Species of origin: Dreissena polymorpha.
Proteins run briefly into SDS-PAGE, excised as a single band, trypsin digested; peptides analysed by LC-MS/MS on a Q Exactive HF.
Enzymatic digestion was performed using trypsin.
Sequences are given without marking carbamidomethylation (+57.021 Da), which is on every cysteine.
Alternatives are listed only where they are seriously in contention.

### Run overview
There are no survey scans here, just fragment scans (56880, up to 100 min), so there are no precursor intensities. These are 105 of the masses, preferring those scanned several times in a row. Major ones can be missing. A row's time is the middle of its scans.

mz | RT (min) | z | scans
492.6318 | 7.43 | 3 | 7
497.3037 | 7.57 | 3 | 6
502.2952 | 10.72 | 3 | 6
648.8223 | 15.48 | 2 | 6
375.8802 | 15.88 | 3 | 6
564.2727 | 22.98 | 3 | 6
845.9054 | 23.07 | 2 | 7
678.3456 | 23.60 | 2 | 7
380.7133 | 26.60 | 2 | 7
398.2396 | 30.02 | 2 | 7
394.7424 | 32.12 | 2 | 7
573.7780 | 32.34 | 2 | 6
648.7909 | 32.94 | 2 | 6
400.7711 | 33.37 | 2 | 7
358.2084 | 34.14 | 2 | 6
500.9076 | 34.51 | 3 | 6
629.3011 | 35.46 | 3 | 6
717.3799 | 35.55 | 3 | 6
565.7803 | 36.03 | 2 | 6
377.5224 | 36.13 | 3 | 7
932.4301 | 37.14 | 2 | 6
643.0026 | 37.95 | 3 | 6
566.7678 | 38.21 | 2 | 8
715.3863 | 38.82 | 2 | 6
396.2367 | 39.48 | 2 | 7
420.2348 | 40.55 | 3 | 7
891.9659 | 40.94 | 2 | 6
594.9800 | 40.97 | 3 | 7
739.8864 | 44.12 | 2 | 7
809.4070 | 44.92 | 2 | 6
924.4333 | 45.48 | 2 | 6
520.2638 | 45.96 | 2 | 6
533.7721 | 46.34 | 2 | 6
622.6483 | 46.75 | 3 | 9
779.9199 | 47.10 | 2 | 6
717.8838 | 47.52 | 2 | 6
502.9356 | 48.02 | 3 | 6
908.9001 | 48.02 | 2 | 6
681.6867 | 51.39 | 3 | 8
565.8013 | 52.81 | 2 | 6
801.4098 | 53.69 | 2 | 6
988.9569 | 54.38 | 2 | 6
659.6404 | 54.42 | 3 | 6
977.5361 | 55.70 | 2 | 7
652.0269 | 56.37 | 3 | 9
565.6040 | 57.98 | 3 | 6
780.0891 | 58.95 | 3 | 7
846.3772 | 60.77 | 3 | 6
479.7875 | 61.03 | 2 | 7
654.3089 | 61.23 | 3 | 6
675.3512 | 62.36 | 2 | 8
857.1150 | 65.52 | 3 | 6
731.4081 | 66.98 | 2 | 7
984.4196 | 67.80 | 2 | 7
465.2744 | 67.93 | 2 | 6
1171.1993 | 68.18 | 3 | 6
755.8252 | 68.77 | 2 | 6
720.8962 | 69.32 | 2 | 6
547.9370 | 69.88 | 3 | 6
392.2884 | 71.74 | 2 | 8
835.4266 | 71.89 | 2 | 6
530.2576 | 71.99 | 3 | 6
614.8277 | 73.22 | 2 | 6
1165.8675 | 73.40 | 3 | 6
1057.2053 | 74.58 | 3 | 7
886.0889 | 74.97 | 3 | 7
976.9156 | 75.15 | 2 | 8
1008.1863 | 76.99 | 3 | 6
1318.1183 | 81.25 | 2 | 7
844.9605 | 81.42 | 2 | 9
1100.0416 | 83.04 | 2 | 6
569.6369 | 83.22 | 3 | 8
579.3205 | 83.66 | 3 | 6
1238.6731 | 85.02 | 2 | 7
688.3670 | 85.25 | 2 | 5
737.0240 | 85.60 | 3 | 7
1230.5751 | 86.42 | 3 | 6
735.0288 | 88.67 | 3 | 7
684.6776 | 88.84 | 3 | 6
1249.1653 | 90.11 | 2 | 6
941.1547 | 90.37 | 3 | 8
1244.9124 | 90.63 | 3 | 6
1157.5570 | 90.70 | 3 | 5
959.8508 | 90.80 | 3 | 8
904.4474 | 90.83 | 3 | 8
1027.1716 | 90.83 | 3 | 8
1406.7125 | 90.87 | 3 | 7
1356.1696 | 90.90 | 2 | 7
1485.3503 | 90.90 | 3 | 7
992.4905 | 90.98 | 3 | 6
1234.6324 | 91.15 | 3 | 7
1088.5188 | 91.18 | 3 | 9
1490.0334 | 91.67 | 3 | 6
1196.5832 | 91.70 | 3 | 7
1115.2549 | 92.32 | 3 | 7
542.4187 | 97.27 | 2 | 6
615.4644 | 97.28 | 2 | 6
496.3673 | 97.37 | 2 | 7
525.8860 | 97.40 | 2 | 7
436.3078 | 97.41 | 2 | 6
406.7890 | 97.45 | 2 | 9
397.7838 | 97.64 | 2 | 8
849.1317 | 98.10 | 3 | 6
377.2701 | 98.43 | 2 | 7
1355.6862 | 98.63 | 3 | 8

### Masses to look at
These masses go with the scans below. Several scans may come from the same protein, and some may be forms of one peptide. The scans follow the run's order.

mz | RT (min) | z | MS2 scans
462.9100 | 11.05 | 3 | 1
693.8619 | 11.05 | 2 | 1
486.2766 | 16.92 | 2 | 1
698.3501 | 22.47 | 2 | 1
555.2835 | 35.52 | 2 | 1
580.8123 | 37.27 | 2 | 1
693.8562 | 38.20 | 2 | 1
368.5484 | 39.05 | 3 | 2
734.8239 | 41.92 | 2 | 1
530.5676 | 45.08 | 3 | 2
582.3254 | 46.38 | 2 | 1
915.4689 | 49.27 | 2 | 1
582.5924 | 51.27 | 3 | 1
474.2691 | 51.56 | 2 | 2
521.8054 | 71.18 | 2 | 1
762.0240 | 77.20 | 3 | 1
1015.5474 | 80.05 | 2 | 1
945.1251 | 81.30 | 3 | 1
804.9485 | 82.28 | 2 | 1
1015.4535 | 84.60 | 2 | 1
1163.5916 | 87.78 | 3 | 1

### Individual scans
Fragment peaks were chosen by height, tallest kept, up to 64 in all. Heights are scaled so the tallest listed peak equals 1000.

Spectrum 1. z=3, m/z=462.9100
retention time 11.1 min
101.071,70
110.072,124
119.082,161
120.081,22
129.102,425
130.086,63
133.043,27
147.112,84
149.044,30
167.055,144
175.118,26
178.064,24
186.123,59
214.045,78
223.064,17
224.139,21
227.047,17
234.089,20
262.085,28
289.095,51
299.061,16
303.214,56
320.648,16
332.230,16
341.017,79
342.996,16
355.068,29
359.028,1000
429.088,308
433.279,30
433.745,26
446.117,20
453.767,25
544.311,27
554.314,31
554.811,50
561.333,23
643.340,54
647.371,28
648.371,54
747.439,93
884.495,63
Leading candidate: TCQLHSVQTGKK
How sure: very high
Lower-ranked matches: none
From: Cystatin domain-containing protein (DPMN_051147, A0A9D4CHD3)
Peak annotations: 101.07 [imm. Q]; 110.07 [imm. H]; 129.10 [y1-H2O]; 130.09 [y1-NH3]; 133.04 [imm. C(cam)]; 147.11 [y1]; 234.09 [a2]; 262.09 [b2]; 320.65 [b5(2+)]; 332.23 [y3]; 433.28 [y4]; 433.75 [y8-H2O(2+)]; 544.31 [y5-NH3]; 554.31 [y10-H2O(2+)]; 554.81 [y10-NH3(2+)]; 561.33 [y5]; 643.34 [y11(2+)]; 747.44 [y7]; 884.50 [y8]

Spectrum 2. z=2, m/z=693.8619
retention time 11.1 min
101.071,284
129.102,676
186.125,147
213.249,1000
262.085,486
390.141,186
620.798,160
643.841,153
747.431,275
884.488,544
The same neutral mass as scan 1, at another charge and at about the same time. Recurring here: scan 1's b2, y7 and y8.
Leading candidate: TCQLHSVQTGKK
How sure: high
Lower-ranked matches: none
From: Cystatin domain-containing protein (DPMN_051147, A0A9D4CHD3)
Peak annotations: 101.07 [imm. Q]; 129.10 [y1-H2O]; 262.09 [b2]; 390.14 [b3]; 620.80 [b11(2+)]; 747.43 [y7]; 884.49 [y8]

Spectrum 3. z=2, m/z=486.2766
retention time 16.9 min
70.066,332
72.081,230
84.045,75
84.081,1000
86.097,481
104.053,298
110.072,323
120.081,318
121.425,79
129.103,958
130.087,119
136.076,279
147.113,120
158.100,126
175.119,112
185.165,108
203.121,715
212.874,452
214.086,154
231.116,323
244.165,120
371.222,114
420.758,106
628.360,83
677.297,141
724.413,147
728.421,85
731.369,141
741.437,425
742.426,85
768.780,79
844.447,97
Leading candidate: MVLNRNPK
How sure: very high
Lower-ranked matches: none
From: Catalase (DPMN_042143, A0A9D4HWP6)
Peak annotations: 70.07 [imm. P]; 72.08 [imm. V]; 84.08 [imm. K-NH3]; 86.10 [imm. L/I]; 104.05 [imm. M]; 129.10 [y1-H2O]; 130.09 [y1-NH3]; 147.11 [y1]; 203.12 [a2]; 231.12 [b2]; 244.17 [y2]; 371.22 [y6(2+)]; 420.76 [y7(2+)]; 724.41 [y6-NH3]; 741.44 [y6]

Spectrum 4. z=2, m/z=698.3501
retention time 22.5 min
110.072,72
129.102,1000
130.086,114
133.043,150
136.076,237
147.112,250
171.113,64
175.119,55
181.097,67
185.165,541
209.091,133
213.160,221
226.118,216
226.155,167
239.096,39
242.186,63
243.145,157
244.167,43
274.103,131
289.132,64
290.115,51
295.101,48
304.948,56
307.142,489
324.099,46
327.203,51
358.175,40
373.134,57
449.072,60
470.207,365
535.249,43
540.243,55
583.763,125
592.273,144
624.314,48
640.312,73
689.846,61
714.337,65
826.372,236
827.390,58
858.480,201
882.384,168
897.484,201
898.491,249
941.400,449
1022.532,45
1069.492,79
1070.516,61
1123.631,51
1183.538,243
Leading candidate: LVNKDGEAVYCK
How sure: very high
Lower-ranked matches: none
From: Catalase (DPMN_042143, A0A9D4HWP6)
Peak annotations: 129.10 [y1-H2O]; 130.09 [y1-NH3]; 133.04 [imm. C(cam)]; 136.08 [imm. Y]; 147.11 [y1]; 171.11 [int. AV]; 185.17 [a2]; 213.16 [b2]; 243.15 [int. NK]; 289.13 [y2-H2O]; 290.12 [y2-NH3]; 307.14 [y2]; 324.10 [int. YC]; 327.20 [b3]; 373.13 [int. DGEA]; 470.21 [y3]; 535.25 [y9(2+)]; 583.76 [y10-NH3(2+)]; 592.27 [y10(2+)]; 640.31 [y5]; 826.37 [y7]; 941.40 [y8]; 1069.49 [y9]; 1183.54 [y10]

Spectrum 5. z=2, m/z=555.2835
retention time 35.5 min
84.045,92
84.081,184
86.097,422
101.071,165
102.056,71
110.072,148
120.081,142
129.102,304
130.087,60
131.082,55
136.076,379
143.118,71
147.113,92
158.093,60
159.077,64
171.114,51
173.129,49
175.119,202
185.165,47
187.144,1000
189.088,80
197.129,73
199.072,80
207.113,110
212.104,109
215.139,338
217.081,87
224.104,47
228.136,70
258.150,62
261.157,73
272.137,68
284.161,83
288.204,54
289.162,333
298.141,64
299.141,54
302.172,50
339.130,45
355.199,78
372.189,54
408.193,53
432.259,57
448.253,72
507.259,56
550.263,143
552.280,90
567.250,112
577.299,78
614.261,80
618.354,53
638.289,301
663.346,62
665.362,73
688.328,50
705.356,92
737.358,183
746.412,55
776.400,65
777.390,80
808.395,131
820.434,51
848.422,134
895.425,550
Leading candidate: TLSAVAYDNR
How sure: very high
Lower-ranked matches: none
From: Sorting nexin (DPMN_010433, A0A9D4RZ85)
Peak annotations: 86.10 [imm. L/I]; 131.08 [int. SA-CO]; 136.08 [imm. Y]; 143.12 [int. AV-CO]; 158.09 [y1-NH3]; 159.08 [int. SA]; 171.11 [int. AV]; 175.12 [y1]; 187.14 [a2]; 197.13 [b2-H2O]; 215.14 [b2]; 272.14 [y2-NH3]; 284.16 [b3-H2O]; 289.16 [y2]; 302.17 [b3]; 355.20 [b4-H2O]; 567.25 [y4]; 638.29 [y5]; 737.36 [y6]; 808.40 [y7]; 895.43 [y8]

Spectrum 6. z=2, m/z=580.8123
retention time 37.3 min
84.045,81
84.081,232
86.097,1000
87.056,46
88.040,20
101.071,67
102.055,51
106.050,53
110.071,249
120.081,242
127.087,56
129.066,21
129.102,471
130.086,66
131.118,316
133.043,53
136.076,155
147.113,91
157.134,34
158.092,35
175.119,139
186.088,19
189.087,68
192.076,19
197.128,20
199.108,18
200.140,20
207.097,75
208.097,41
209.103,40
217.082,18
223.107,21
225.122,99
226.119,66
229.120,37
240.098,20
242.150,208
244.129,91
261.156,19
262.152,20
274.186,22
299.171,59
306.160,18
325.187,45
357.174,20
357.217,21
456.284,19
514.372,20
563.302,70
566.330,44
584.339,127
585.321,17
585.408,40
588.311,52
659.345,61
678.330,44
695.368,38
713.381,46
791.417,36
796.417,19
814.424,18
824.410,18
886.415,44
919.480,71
Leading candidate: LQGALDKVETS
How sure: very high
Lower-ranked matches: none
From: Sorting nexin (DPMN_010433, A0A9D4RZ85)
Peak annotations: 84.05 [imm. E-H2O]; 84.08 [imm. K-NH3]; 86.10 [imm. L/I]; 88.04 [y1-H2O]; 101.07 [imm. Q]; 102.06 [imm. E]; 106.05 [y1]; 189.09 [y2-H2O]; 207.10 [y2]; 225.12 [b2-NH3]; 242.15 [b2]; 299.17 [b3]; 357.17 [int. GALD]; 456.28 [int. LDKV]; 563.30 [y5]; 678.33 [y6]; 791.42 [y7]; 919.48 [y9]

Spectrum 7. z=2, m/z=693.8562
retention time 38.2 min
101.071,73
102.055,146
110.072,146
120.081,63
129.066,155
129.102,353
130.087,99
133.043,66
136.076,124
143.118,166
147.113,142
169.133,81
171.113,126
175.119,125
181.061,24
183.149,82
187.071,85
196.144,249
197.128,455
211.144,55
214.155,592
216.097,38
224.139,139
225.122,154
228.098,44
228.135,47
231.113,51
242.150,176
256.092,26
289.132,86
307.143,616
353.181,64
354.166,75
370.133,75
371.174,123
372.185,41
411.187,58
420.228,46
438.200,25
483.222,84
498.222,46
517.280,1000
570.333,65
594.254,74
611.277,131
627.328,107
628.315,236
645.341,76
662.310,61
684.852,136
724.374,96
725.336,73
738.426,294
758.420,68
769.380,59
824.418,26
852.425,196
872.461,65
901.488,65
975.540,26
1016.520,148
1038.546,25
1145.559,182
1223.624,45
Leading candidate: QIEGSNIQPICK
How sure: very high
Lower-ranked matches: none
From: C2 domain-containing protein (DPMN_167847, A0A9D4F1H5)
Peak annotations: 101.07 [a1]; 102.06 [imm. E]; 129.10 [y1-H2O]; 130.09 [y1-NH3]; 133.04 [imm. C(cam)]; 147.11 [y1]; 183.15 [int. PI-CO]; 187.07 [int. EG]; 211.14 [int. PI]; 214.16 [a2]; 224.14 [b2-H2O]; 225.12 [b2-NH3]; 228.14 [int. NI]; 242.15 [b2]; 289.13 [y2-H2O]; 307.14 [y2]; 353.18 [b3-H2O]; 354.17 [b3-NH3]; 371.17 [int. PIC]; 372.19 [int. GSNI]; 411.19 [b4-NH3]; 420.23 [y3]; 498.22 [b5-NH3]; 517.28 [y4]; 611.28 [b6-H2O]; 628.32 [y5-NH3]; 645.34 [y5]; 684.85 [p-H2O(2+)]; 758.42 [y6]; 852.43 [b8-H2O]; 872.46 [y7]; 1016.52 [y9]; 1145.56 [y10]
Further peaks fit a co-eluting peptide: GLASSQGQEGGAHYPAPGLGAR (3+), giving 171.11 [b2]; 175.12 [y1]; 570.33 [y6]; 738.43 [y8]; 901.49 [y9]; 1038.55 [y10]; 1223.62 [y13]

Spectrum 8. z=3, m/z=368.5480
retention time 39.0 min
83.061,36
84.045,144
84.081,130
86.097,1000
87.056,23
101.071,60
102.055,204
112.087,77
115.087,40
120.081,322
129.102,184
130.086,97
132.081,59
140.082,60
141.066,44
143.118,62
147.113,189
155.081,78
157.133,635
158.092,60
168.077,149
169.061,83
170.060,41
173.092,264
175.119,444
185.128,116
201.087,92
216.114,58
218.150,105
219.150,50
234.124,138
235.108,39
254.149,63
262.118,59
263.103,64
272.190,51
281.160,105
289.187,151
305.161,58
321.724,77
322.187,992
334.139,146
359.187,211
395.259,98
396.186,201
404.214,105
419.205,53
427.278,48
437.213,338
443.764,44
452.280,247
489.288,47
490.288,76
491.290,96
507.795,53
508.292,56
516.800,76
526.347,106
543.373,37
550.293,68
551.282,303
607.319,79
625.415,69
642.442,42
Leading candidate: AENFVVLRR
How sure: very high
Lower-ranked matches: none
From: Actin-related protein 2/3 complex subunit 4 (DPMN_120424, A0A9D4GJS2)
Peak annotations: 84.05 [imm. E-H2O]; 86.10 [imm. L/I]; 87.06 [imm. N]; 102.06 [imm. E]; 112.09 [imm. R-NH3]; 120.08 [imm. F]; 158.09 [y1-NH3]; 173.09 [a2]; 175.12 [y1]; 201.09 [b2]; 272.19 [y4(2+)]; 321.72 [y5(2+)]; 395.26 [y6(2+)]; 427.28 [y3-NH3]; 443.76 [y7-NH3(2+)]; 452.28 [y7(2+)]; 507.80 [y8-H2O(2+)]; 508.29 [y8-NH3(2+)]; 516.80 [y8(2+)]; 526.35 [y4-NH3]; 543.37 [y4]; 625.42 [y5-NH3]; 642.44 [y5]

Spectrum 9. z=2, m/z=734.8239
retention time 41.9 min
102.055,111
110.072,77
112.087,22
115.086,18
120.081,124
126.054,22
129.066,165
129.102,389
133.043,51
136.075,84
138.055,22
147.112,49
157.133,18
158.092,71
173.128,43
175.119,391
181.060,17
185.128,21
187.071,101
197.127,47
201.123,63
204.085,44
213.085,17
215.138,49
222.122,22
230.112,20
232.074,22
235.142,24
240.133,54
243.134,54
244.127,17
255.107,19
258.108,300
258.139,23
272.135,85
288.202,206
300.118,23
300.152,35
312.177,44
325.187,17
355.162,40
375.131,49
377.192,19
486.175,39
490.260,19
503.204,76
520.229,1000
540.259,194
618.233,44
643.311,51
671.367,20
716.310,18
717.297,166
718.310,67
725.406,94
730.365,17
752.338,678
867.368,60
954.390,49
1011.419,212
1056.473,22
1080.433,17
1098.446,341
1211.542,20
Leading candidate: AGELSGSDPDYAMR
How sure: very high
Lower-ranked matches: none
From: Catalase (DPMN_042143, A0A9D4HWP6)
Peak annotations: 102.06 [imm. E]; 112.09 [imm. R-NH3]; 129.07 [b2]; 136.08 [imm. Y]; 158.09 [y1-NH3]; 173.13 [int. LS-CO]; 175.12 [y1]; 187.07 [int. GE]; 201.12 [int. LS]; 213.09 [int. DP]; 215.14 [int. EL-CO]; 230.11 [a3]; 243.13 [int. EL]; 258.11 [b3]; 300.12 [int. SDP]; 300.15 [int. GEL]; 377.19 [y3]; 540.26 [y4]; 717.30 [b8]; 752.34 [y6]; 867.37 [y7]; 954.39 [y8]; 1011.42 [y9]; 1080.43 [y10-H2O]; 1098.45 [y10]; 1211.54 [y11]

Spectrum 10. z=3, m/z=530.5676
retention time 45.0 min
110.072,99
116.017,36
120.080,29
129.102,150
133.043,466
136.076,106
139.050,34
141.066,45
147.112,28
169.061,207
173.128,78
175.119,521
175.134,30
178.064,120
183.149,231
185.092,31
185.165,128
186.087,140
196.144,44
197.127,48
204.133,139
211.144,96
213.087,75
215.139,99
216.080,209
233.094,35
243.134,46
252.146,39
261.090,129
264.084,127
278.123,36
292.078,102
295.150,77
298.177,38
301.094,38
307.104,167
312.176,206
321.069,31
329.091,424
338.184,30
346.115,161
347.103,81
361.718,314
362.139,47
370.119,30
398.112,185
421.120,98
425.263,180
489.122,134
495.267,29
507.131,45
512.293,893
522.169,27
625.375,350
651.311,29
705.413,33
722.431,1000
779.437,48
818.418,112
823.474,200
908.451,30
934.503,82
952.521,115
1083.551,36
Leading candidate: none found

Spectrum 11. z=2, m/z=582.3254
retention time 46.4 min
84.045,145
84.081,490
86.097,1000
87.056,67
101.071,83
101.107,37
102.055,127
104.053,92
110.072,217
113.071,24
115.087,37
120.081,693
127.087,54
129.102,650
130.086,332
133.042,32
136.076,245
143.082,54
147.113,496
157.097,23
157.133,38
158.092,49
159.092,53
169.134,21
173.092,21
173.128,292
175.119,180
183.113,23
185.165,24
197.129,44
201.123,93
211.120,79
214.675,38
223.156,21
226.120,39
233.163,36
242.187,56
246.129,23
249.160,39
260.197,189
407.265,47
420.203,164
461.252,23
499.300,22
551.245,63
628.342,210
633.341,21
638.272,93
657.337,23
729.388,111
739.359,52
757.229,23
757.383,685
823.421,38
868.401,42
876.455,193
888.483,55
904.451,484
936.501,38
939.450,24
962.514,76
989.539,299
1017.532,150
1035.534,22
Leading candidate: ARLSAEEFLK
How sure: very high
Lower-ranked matches: none
From: Actin-related protein 2/3 complex subunit 4 (DPMN_120424, A0A9D4GJS2)
Peak annotations: 84.05 [imm. E-H2O]; 84.08 [imm. K-NH3]; 86.10 [imm. L/I]; 101.11 [imm. K]; 102.06 [imm. E]; 120.08 [imm. F]; 129.10 [y1-H2O]; 130.09 [y1-NH3]; 147.11 [y1]; 173.13 [int. LS-CO]; 183.11 [int. LS-H2O]; 201.12 [int. LS]; 211.12 [b2-NH3]; 242.19 [y2-H2O]; 260.20 [y2]; 407.27 [y3]; 499.30 [b5]; 628.34 [b6]; 729.39 [a7]; 757.38 [b7]; 823.42 [y7]; 876.46 [a8]; 904.45 [b8]; 936.50 [y8]; 989.54 [a9]; 1017.53 [b9]

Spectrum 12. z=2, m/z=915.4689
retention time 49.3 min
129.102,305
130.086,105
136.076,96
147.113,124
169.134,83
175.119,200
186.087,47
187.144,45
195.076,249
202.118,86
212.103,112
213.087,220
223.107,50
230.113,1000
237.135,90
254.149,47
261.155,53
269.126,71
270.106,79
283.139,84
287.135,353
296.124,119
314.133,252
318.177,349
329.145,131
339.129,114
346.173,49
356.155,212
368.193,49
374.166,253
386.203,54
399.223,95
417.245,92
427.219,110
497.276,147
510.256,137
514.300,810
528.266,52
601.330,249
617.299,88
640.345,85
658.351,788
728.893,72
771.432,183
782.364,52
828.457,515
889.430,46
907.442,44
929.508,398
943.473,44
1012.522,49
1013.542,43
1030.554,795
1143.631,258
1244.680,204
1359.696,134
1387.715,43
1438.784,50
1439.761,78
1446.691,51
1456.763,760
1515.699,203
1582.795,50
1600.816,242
Leading candidate: TQGSPDTLTTGIGSPVGNK
How sure: very high
Lower-ranked matches: none
From: Catalase (DPMN_042143, A0A9D4HWP6)
Peak annotations: 129.10 [y1-H2O]; 130.09 [y1-NH3]; 147.11 [y1]; 186.09 [int. QG]; 202.12 [a2]; 212.10 [b2-H2O]; 213.09 [b2-NH3]; 230.11 [b2]; 254.15 [int. PVG]; 261.16 [y2]; 269.13 [b3-H2O]; 270.11 [b3-NH3]; 287.14 [b3]; 296.12 [int. PDT-H2O]; 314.13 [int. PDT]; 318.18 [y3]; 346.17 [a4]; 356.16 [b4-H2O]; 368.19 [int. PVGN]; 374.17 [b4]; 417.25 [y4]; 427.22 [int. PDTL]; 497.28 [y5-NH3]; 514.30 [y5]; 528.27 [int. PDTLT]; 601.33 [y6]; 640.35 [y7-H2O]; 658.35 [y7]; 771.43 [y8]; 782.36 [b8-H2O]; 828.46 [y9]; 929.51 [y10]; 1030.55 [y11]; 1143.63 [y12]; 1244.68 [y13]; 1456.76 [y15]; 1582.80 [y17-H2O]; 1600.82 [y17]

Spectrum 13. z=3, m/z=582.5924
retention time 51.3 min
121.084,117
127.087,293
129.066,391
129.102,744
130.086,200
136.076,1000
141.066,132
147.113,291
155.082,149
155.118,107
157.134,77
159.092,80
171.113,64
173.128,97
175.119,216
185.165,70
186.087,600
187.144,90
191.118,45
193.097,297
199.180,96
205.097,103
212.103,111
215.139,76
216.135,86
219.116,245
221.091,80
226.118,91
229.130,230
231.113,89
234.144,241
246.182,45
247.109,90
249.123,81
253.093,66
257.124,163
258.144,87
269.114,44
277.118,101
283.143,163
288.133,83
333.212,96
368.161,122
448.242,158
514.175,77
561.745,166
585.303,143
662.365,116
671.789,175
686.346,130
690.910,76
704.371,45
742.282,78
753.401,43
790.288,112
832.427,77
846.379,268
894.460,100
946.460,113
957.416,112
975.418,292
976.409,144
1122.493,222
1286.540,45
Leading candidate: GAGAFGYFECTHDVSK
How sure: very high
Lower-ranked matches: none
From: Catalase (DPMN_042143, A0A9D4HWP6)
Peak annotations: 129.07 [b2]; 129.10 [y1-H2O]; 130.09 [y1-NH3]; 136.08 [imm. Y]; 147.11 [y1]; 186.09 [b3]; 193.10 [int. GY-CO]; 205.10 [int. FG]; 216.14 [y2-H2O]; 221.09 [int. GY]; 229.13 [a4]; 234.14 [y2]; 249.12 [int. FE-CO]; 253.09 [int. HD]; 257.12 [b4]; 277.12 [int. FE]; 333.21 [y3]; 368.16 [int. FGY]; 448.24 [y4]; 561.75 [y9(2+)]; 585.30 [y5]; 671.79 [y11(2+)]; 686.35 [y6]; 846.38 [y7]; 957.42 [y8-H2O]; 975.42 [y8]; 1122.49 [y9]

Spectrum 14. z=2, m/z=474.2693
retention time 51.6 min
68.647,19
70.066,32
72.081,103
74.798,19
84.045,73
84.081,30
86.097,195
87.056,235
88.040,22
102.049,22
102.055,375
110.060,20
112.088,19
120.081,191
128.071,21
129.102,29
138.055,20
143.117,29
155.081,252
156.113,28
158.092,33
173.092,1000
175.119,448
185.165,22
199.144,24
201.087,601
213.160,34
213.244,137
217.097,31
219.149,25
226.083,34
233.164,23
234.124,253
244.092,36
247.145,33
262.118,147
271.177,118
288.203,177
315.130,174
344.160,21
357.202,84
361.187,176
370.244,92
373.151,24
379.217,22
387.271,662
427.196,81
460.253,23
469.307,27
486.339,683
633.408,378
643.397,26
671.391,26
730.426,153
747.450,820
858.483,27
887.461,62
Against scan 8, the neutral mass is about 156.10 Da lighter. Shared peaks include scan 8's b2 and y1. Moved by the same mass: that scan's y4 to 387.27 (y3 here), y5 to 486.34 (y4 here).
Leading candidate: AENFVVLR
How sure: very high
Lower-ranked matches: none
From: Actin-related protein 2/3 complex subunit 4 (DPMN_120424, A0A9D4GJS2)
Peak annotations: 72.08 [imm. V]; 84.05 [imm. E-H2O]; 86.10 [imm. L/I]; 87.06 [imm. N]; 102.06 [imm. E]; 112.09 [imm. R-NH3]; 120.08 [imm. F]; 158.09 [y1-NH3]; 173.09 [a2]; 175.12 [y1]; 185.17 [int. VL-CO]; 199.14 [int. VV]; 201.09 [b2]; 213.16 [int. VL]; 219.15 [int. FV-CO]; 226.08 [int. EN-H2O]; 234.12 [int. NF-CO]; 244.09 [int. EN]; 247.15 [int. FV]; 262.12 [int. NF]; 271.18 [y2-NH3]; 288.20 [y2]; 315.13 [b3]; 361.19 [int. NFV]; 370.24 [y3-NH3]; 387.27 [y3]; 460.25 [int. NFVV]; 486.34 [y4]; 633.41 [y5]; 730.43 [y6-NH3]; 747.45 [y6]; 858.48 [y7-H2O]

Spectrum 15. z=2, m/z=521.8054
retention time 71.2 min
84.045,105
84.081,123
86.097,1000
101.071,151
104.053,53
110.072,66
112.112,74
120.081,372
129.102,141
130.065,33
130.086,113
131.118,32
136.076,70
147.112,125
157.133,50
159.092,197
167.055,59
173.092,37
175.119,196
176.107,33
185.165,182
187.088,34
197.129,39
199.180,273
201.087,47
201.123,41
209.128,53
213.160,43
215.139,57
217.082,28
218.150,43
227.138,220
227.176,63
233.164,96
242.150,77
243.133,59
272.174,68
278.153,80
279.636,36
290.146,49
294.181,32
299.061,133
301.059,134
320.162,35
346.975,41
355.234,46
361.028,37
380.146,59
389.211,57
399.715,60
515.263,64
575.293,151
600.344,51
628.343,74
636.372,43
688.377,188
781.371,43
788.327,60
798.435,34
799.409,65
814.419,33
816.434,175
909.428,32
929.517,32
Leading candidate: LLQLWVDR
How sure: very high
Lower-ranked matches: none
From: Sorting nexin (DPMN_010433, A0A9D4RZ85)
Peak annotations: 84.05 [imm. Q-NH3]; 86.10 [imm. L/I]; 101.07 [imm. Q]; 159.09 [imm. W]; 175.12 [y1]; 199.18 [a2]; 227.18 [b2]; 242.15 [int. LQ]; 279.64 [y4-NH3(2+)]; 290.15 [y2]; 355.23 [b3]; 389.21 [y3]; 399.72 [y6-H2O(2+)]; 575.29 [y4]; 688.38 [y5]; 799.41 [y6-NH3]; 816.43 [y6]; 929.52 [y7]

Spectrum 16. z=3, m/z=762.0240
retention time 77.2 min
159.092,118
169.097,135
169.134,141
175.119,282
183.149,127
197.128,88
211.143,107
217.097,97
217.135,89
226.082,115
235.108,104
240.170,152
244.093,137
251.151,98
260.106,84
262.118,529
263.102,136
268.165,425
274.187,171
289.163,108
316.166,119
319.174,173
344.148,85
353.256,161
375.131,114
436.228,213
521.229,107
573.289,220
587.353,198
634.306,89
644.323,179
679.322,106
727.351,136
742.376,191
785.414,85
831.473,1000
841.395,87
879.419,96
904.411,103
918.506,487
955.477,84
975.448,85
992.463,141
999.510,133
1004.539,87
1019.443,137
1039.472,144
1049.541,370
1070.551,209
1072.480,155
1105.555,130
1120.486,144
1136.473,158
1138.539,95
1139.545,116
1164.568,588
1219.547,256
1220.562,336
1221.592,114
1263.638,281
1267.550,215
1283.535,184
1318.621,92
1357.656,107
Leading candidate: GPLLMQDFVYTDEMAHFNR
How sure: low
Lower-ranked matches: GPLLM[Oxidation]QDFVFTDEMAHFNR - low
The evidence is split between these peptides.
Peak annotations (best match): 175.12 [y1]; 240.17 [a3]; 268.17 [b3]; 289.16 [y2]; 375.13 [int. MQD]; 436.23 [y3]; 573.29 [y4]; 644.32 [y5]; 904.41 [y7]; 1019.44 [y8]; 1120.49 [y9]; 1164.57 [b10]; 1283.54 [y10]

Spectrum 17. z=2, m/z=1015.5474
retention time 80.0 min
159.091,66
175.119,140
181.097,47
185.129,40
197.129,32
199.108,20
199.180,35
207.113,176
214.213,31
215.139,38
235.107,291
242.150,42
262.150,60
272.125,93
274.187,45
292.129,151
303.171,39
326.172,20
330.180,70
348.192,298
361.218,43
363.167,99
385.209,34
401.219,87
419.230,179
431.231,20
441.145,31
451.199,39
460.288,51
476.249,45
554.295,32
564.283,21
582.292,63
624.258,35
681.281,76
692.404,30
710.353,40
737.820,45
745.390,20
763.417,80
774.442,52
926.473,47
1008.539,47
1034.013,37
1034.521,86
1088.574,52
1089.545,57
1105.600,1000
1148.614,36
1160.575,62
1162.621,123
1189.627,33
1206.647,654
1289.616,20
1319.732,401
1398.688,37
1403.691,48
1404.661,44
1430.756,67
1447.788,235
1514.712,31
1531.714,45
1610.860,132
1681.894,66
Leading candidate: SFIAYQITPSFSNIVVSR picked at isotope +1
How sure: very high
Lower-ranked matches: none
From: Sorting nexin (DPMN_010433, A0A9D4RZ85)
Peak annotations: 175.12 [y1]; 181.10 [int. TP-H2O]; 185.13 [int. IA]; 197.13 [int. IT-H2O]; 199.11 [int. TP]; 207.11 [a2]; 215.14 [int. IT]; 235.11 [b2]; 242.15 [int. QI]; 262.15 [y2]; 292.13 [int. YQ]; 330.18 [b3-H2O]; 348.19 [b3]; 361.22 [y3]; 363.17 [int. AYQ]; 401.22 [b4-H2O]; 419.23 [b4]; 460.29 [y4]; 476.25 [int. IAYQ]; 554.30 [a5]; 564.28 [b5-H2O]; 582.29 [b5]; 710.35 [b6]; 774.44 [y7]; 1008.54 [y9]; 1088.57 [y10-NH3]; 1105.60 [y10]; 1189.63 [y11-NH3]; 1206.65 [y11]; 1319.73 [y12]; 1430.76 [y13-NH3]; 1447.79 [y13]; 1610.86 [y14]; 1681.89 [y15]

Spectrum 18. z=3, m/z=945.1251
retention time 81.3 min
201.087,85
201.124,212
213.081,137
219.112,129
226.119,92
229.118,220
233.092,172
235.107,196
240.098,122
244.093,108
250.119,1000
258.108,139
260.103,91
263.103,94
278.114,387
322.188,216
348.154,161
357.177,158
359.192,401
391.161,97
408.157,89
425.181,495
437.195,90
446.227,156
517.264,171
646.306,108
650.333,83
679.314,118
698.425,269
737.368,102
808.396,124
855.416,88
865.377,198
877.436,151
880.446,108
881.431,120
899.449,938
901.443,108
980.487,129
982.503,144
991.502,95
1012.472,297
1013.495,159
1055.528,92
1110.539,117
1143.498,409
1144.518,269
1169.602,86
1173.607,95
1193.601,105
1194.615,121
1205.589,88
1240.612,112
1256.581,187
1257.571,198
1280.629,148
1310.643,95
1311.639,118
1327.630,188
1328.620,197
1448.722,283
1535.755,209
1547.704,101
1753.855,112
Leading candidate: NYFAEVEQVAFSPAHMIPGVEASPDK
How sure: high
Lower-ranked matches: none
From: Catalase (DPMN_042143, A0A9D4HWP6)
Peak annotations: 201.09 [int. AE]; 201.12 [int. EV-CO]; 219.11 [int. FA]; 229.12 [int. EV]; 235.11 [int. FS]; 240.10 [int. EQ-H2O]; 250.12 [a2]; 258.11 [int. EQ]; 260.10 [b2-H2O]; 278.11 [b2]; 348.15 [int. FAE]; 357.18 [int. VEQ]; 359.19 [y3]; 408.16 [b3-NH3]; 425.18 [b3]; 437.20 [int. PAHM]; 446.23 [y4]; 517.26 [y5]; 646.31 [y6]; 877.44 [y17(2+)]; 881.43 [y9-H2O]; 899.45 [y9]; 1055.53 [y20(2+)]; 1280.63 [y12]; 1448.72 [y14]; 1535.76 [y15]; 1753.86 [y17]

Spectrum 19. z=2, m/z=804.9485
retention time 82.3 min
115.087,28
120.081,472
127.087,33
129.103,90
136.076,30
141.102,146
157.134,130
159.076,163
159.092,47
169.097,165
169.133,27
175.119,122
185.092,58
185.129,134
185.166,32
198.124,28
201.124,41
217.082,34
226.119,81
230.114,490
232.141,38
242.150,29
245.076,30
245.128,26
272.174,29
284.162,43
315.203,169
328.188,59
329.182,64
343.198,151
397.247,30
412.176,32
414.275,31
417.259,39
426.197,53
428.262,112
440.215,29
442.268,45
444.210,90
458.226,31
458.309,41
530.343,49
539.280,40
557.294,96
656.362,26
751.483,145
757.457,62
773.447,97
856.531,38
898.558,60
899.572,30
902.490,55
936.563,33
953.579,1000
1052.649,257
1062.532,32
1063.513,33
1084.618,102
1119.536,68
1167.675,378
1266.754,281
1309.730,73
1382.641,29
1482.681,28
Leading candidate: IWPQGEFPLIPVGR
How sure: very high
Lower-ranked matches: none
From: Catalase (DPMN_042143, A0A9D4HWP6)
Peak annotations: 120.08 [imm. F]; 159.09 [imm. W]; 175.12 [y1]; 232.14 [y2]; 272.17 [a2]; 428.26 [y4]; 751.48 [y7]; 898.56 [y8]; 1084.62 [y10]; 1309.73 [y12]
Further peaks fit a co-eluting peptide: TGAIVDVPVGLELLGR (2+), giving 159.08 [b2]; 230.11 [b3]; 343.20 [b4]; 442.27 [b5]; 458.31 [y4]; 557.29 [b6]; 656.36 [b7]; 757.46 [y7]; 856.53 [y8]; 953.58 [y9]; 1052.65 [y10]; 1167.68 [y11]

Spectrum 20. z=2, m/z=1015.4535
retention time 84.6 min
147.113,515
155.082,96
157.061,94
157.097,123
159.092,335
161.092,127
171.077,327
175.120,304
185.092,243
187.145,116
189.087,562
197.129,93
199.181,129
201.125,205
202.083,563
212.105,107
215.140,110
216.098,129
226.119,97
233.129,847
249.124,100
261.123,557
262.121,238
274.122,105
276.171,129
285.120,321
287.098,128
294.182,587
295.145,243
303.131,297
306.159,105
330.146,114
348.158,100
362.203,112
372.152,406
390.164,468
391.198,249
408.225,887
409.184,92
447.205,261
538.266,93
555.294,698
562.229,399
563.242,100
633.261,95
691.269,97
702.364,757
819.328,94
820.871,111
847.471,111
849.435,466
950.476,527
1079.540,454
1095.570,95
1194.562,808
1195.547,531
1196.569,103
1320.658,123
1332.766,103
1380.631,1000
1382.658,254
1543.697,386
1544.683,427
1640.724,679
Leading candidate: STNSPYWDETFFFNFK
How sure: very high
Lower-ranked matches: none
From: C2 domain-containing protein (DPMN_167847, A0A9D4F1H5)
Peak annotations: 147.11 [y1]; 157.10 [int. SP-CO]; 159.09 [imm. W]; 161.09 [a2]; 171.08 [b2-H2O]; 185.09 [int. SP]; 189.09 [b2]; 202.08 [int. NS]; 216.10 [int. TN]; 233.13 [int. PY-CO]; 249.12 [int. TF]; 261.12 [int. PY]; 262.12 [int. FN]; 276.17 [y2-H2O]; 285.12 [b3-H2O]; 294.18 [y2]; 295.15 [int. FF]; 303.13 [b3]; 330.15 [int. SPY-H2O]; 348.16 [int. SPY]; 372.15 [b4-H2O]; 390.16 [b4]; 391.20 [y3-NH3]; 408.23 [y3]; 447.21 [int. PYW]; 538.27 [y4-NH3]; 555.29 [y4]; 562.23 [int. PYWD]; 633.26 [b6-NH3]; 702.36 [y5]; 819.33 [b7-NH3]; 820.87 [y12(2+)]; 849.44 [y6]; 950.48 [y7]; 1194.56 [y9]; 1380.63 [y10]; 1543.70 [y11]

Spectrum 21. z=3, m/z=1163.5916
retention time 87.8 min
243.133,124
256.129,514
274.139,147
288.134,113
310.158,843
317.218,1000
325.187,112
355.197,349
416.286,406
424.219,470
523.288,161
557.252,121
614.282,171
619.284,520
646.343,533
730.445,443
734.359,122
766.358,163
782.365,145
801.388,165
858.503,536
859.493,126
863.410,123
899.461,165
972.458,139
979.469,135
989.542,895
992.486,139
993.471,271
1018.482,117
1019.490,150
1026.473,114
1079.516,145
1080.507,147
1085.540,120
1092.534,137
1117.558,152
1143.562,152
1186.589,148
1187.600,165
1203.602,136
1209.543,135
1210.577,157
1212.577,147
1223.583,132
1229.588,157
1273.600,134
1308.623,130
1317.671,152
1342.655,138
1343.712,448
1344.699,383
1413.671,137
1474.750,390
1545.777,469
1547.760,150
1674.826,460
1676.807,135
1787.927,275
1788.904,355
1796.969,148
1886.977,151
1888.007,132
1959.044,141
Leading candidate: unidentified

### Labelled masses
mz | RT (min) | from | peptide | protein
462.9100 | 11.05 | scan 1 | TCQLHSVQTGKK | Cystatin domain-containing protein (A0A9D4CHD3)
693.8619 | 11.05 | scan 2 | TCQLHSVQTGKK | Cystatin domain-containing protein (A0A9D4CHD3)
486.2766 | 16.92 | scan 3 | MVLNRNPK | Catalase (A0A9D4HWP6)
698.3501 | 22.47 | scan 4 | LVNKDGEAVYCK | Catalase (A0A9D4HWP6)
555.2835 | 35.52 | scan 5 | TLSAVAYDNR | Sorting nexin (A0A9D4RZ85)
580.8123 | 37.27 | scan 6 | LQGALDKVETS | Sorting nexin (A0A9D4RZ85)
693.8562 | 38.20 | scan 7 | QIEGSNIQPICK | C2 domain-containing protein (A0A9D4F1H5)
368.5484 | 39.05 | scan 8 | AENFVVLRR | Actin-related protein 2/3 complex subunit 4 (A0A9D4GJS2)
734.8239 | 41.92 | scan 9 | AGELSGSDPDYAMR | Catalase (A0A9D4HWP6)
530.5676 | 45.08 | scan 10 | unassigned | -
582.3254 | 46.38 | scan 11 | ARLSAEEFLK | Actin-related protein 2/3 complex subunit 4 (A0A9D4GJS2)
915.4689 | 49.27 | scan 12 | TQGSPDTLTTGIGSPVGNK | Catalase (A0A9D4HWP6)
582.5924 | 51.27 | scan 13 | GAGAFGYFECTHDVSK | Catalase (A0A9D4HWP6)
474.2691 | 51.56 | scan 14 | AENFVVLR | Actin-related protein 2/3 complex subunit 4 (A0A9D4GJS2)
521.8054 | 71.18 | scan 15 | LLQLWVDR | Sorting nexin (A0A9D4RZ85)
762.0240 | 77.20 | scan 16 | GPLLMQDFVYTDEMAHFNR (uncertain) | -
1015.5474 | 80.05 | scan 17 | SFIAYQITPSFSNIVVSR picked at isotope +1 | Sorting nexin (A0A9D4RZ85)
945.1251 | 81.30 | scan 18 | NYFAEVEQVAFSPAHMIPGVEASPDK | Catalase (A0A9D4HWP6)
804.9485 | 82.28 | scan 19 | IWPQGEFPLIPVGR | Catalase (A0A9D4HWP6)
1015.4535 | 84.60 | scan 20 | STNSPYWDETFFFNFK | C2 domain-containing protein (A0A9D4F1H5)
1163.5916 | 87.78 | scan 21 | unassigned | -

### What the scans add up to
- Scans 3, 4, 9, 12, 13, 18 and 19: 7 peptides of Catalase (DPMN_042143, A0A9D4HWP6). These scans cover residues 17-35, 75-90, 219-230, 247-260 and 299-346 of its 510 residues.
- Scans 5, 6, 15 and 17: 4 peptides of Sorting nexin (DPMN_010433, A0A9D4RZ85). These scans cover residues 235-252, 309-316, 394-403 and 564-574 of its 574 residues.
- Scans 7 and 20: 2 peptides of C2 domain-containing protein (DPMN_167847, A0A9D4F1H5). These scans cover residues 14-25 and 40-55 of its 89 residues.
- Scans 8, 11 and 14: 3 peptides of Actin-related protein 2/3 complex subunit 4 (DPMN_120424, A0A9D4GJS2). These scans cover residues 98-106 and 157-166 of its 168 residues.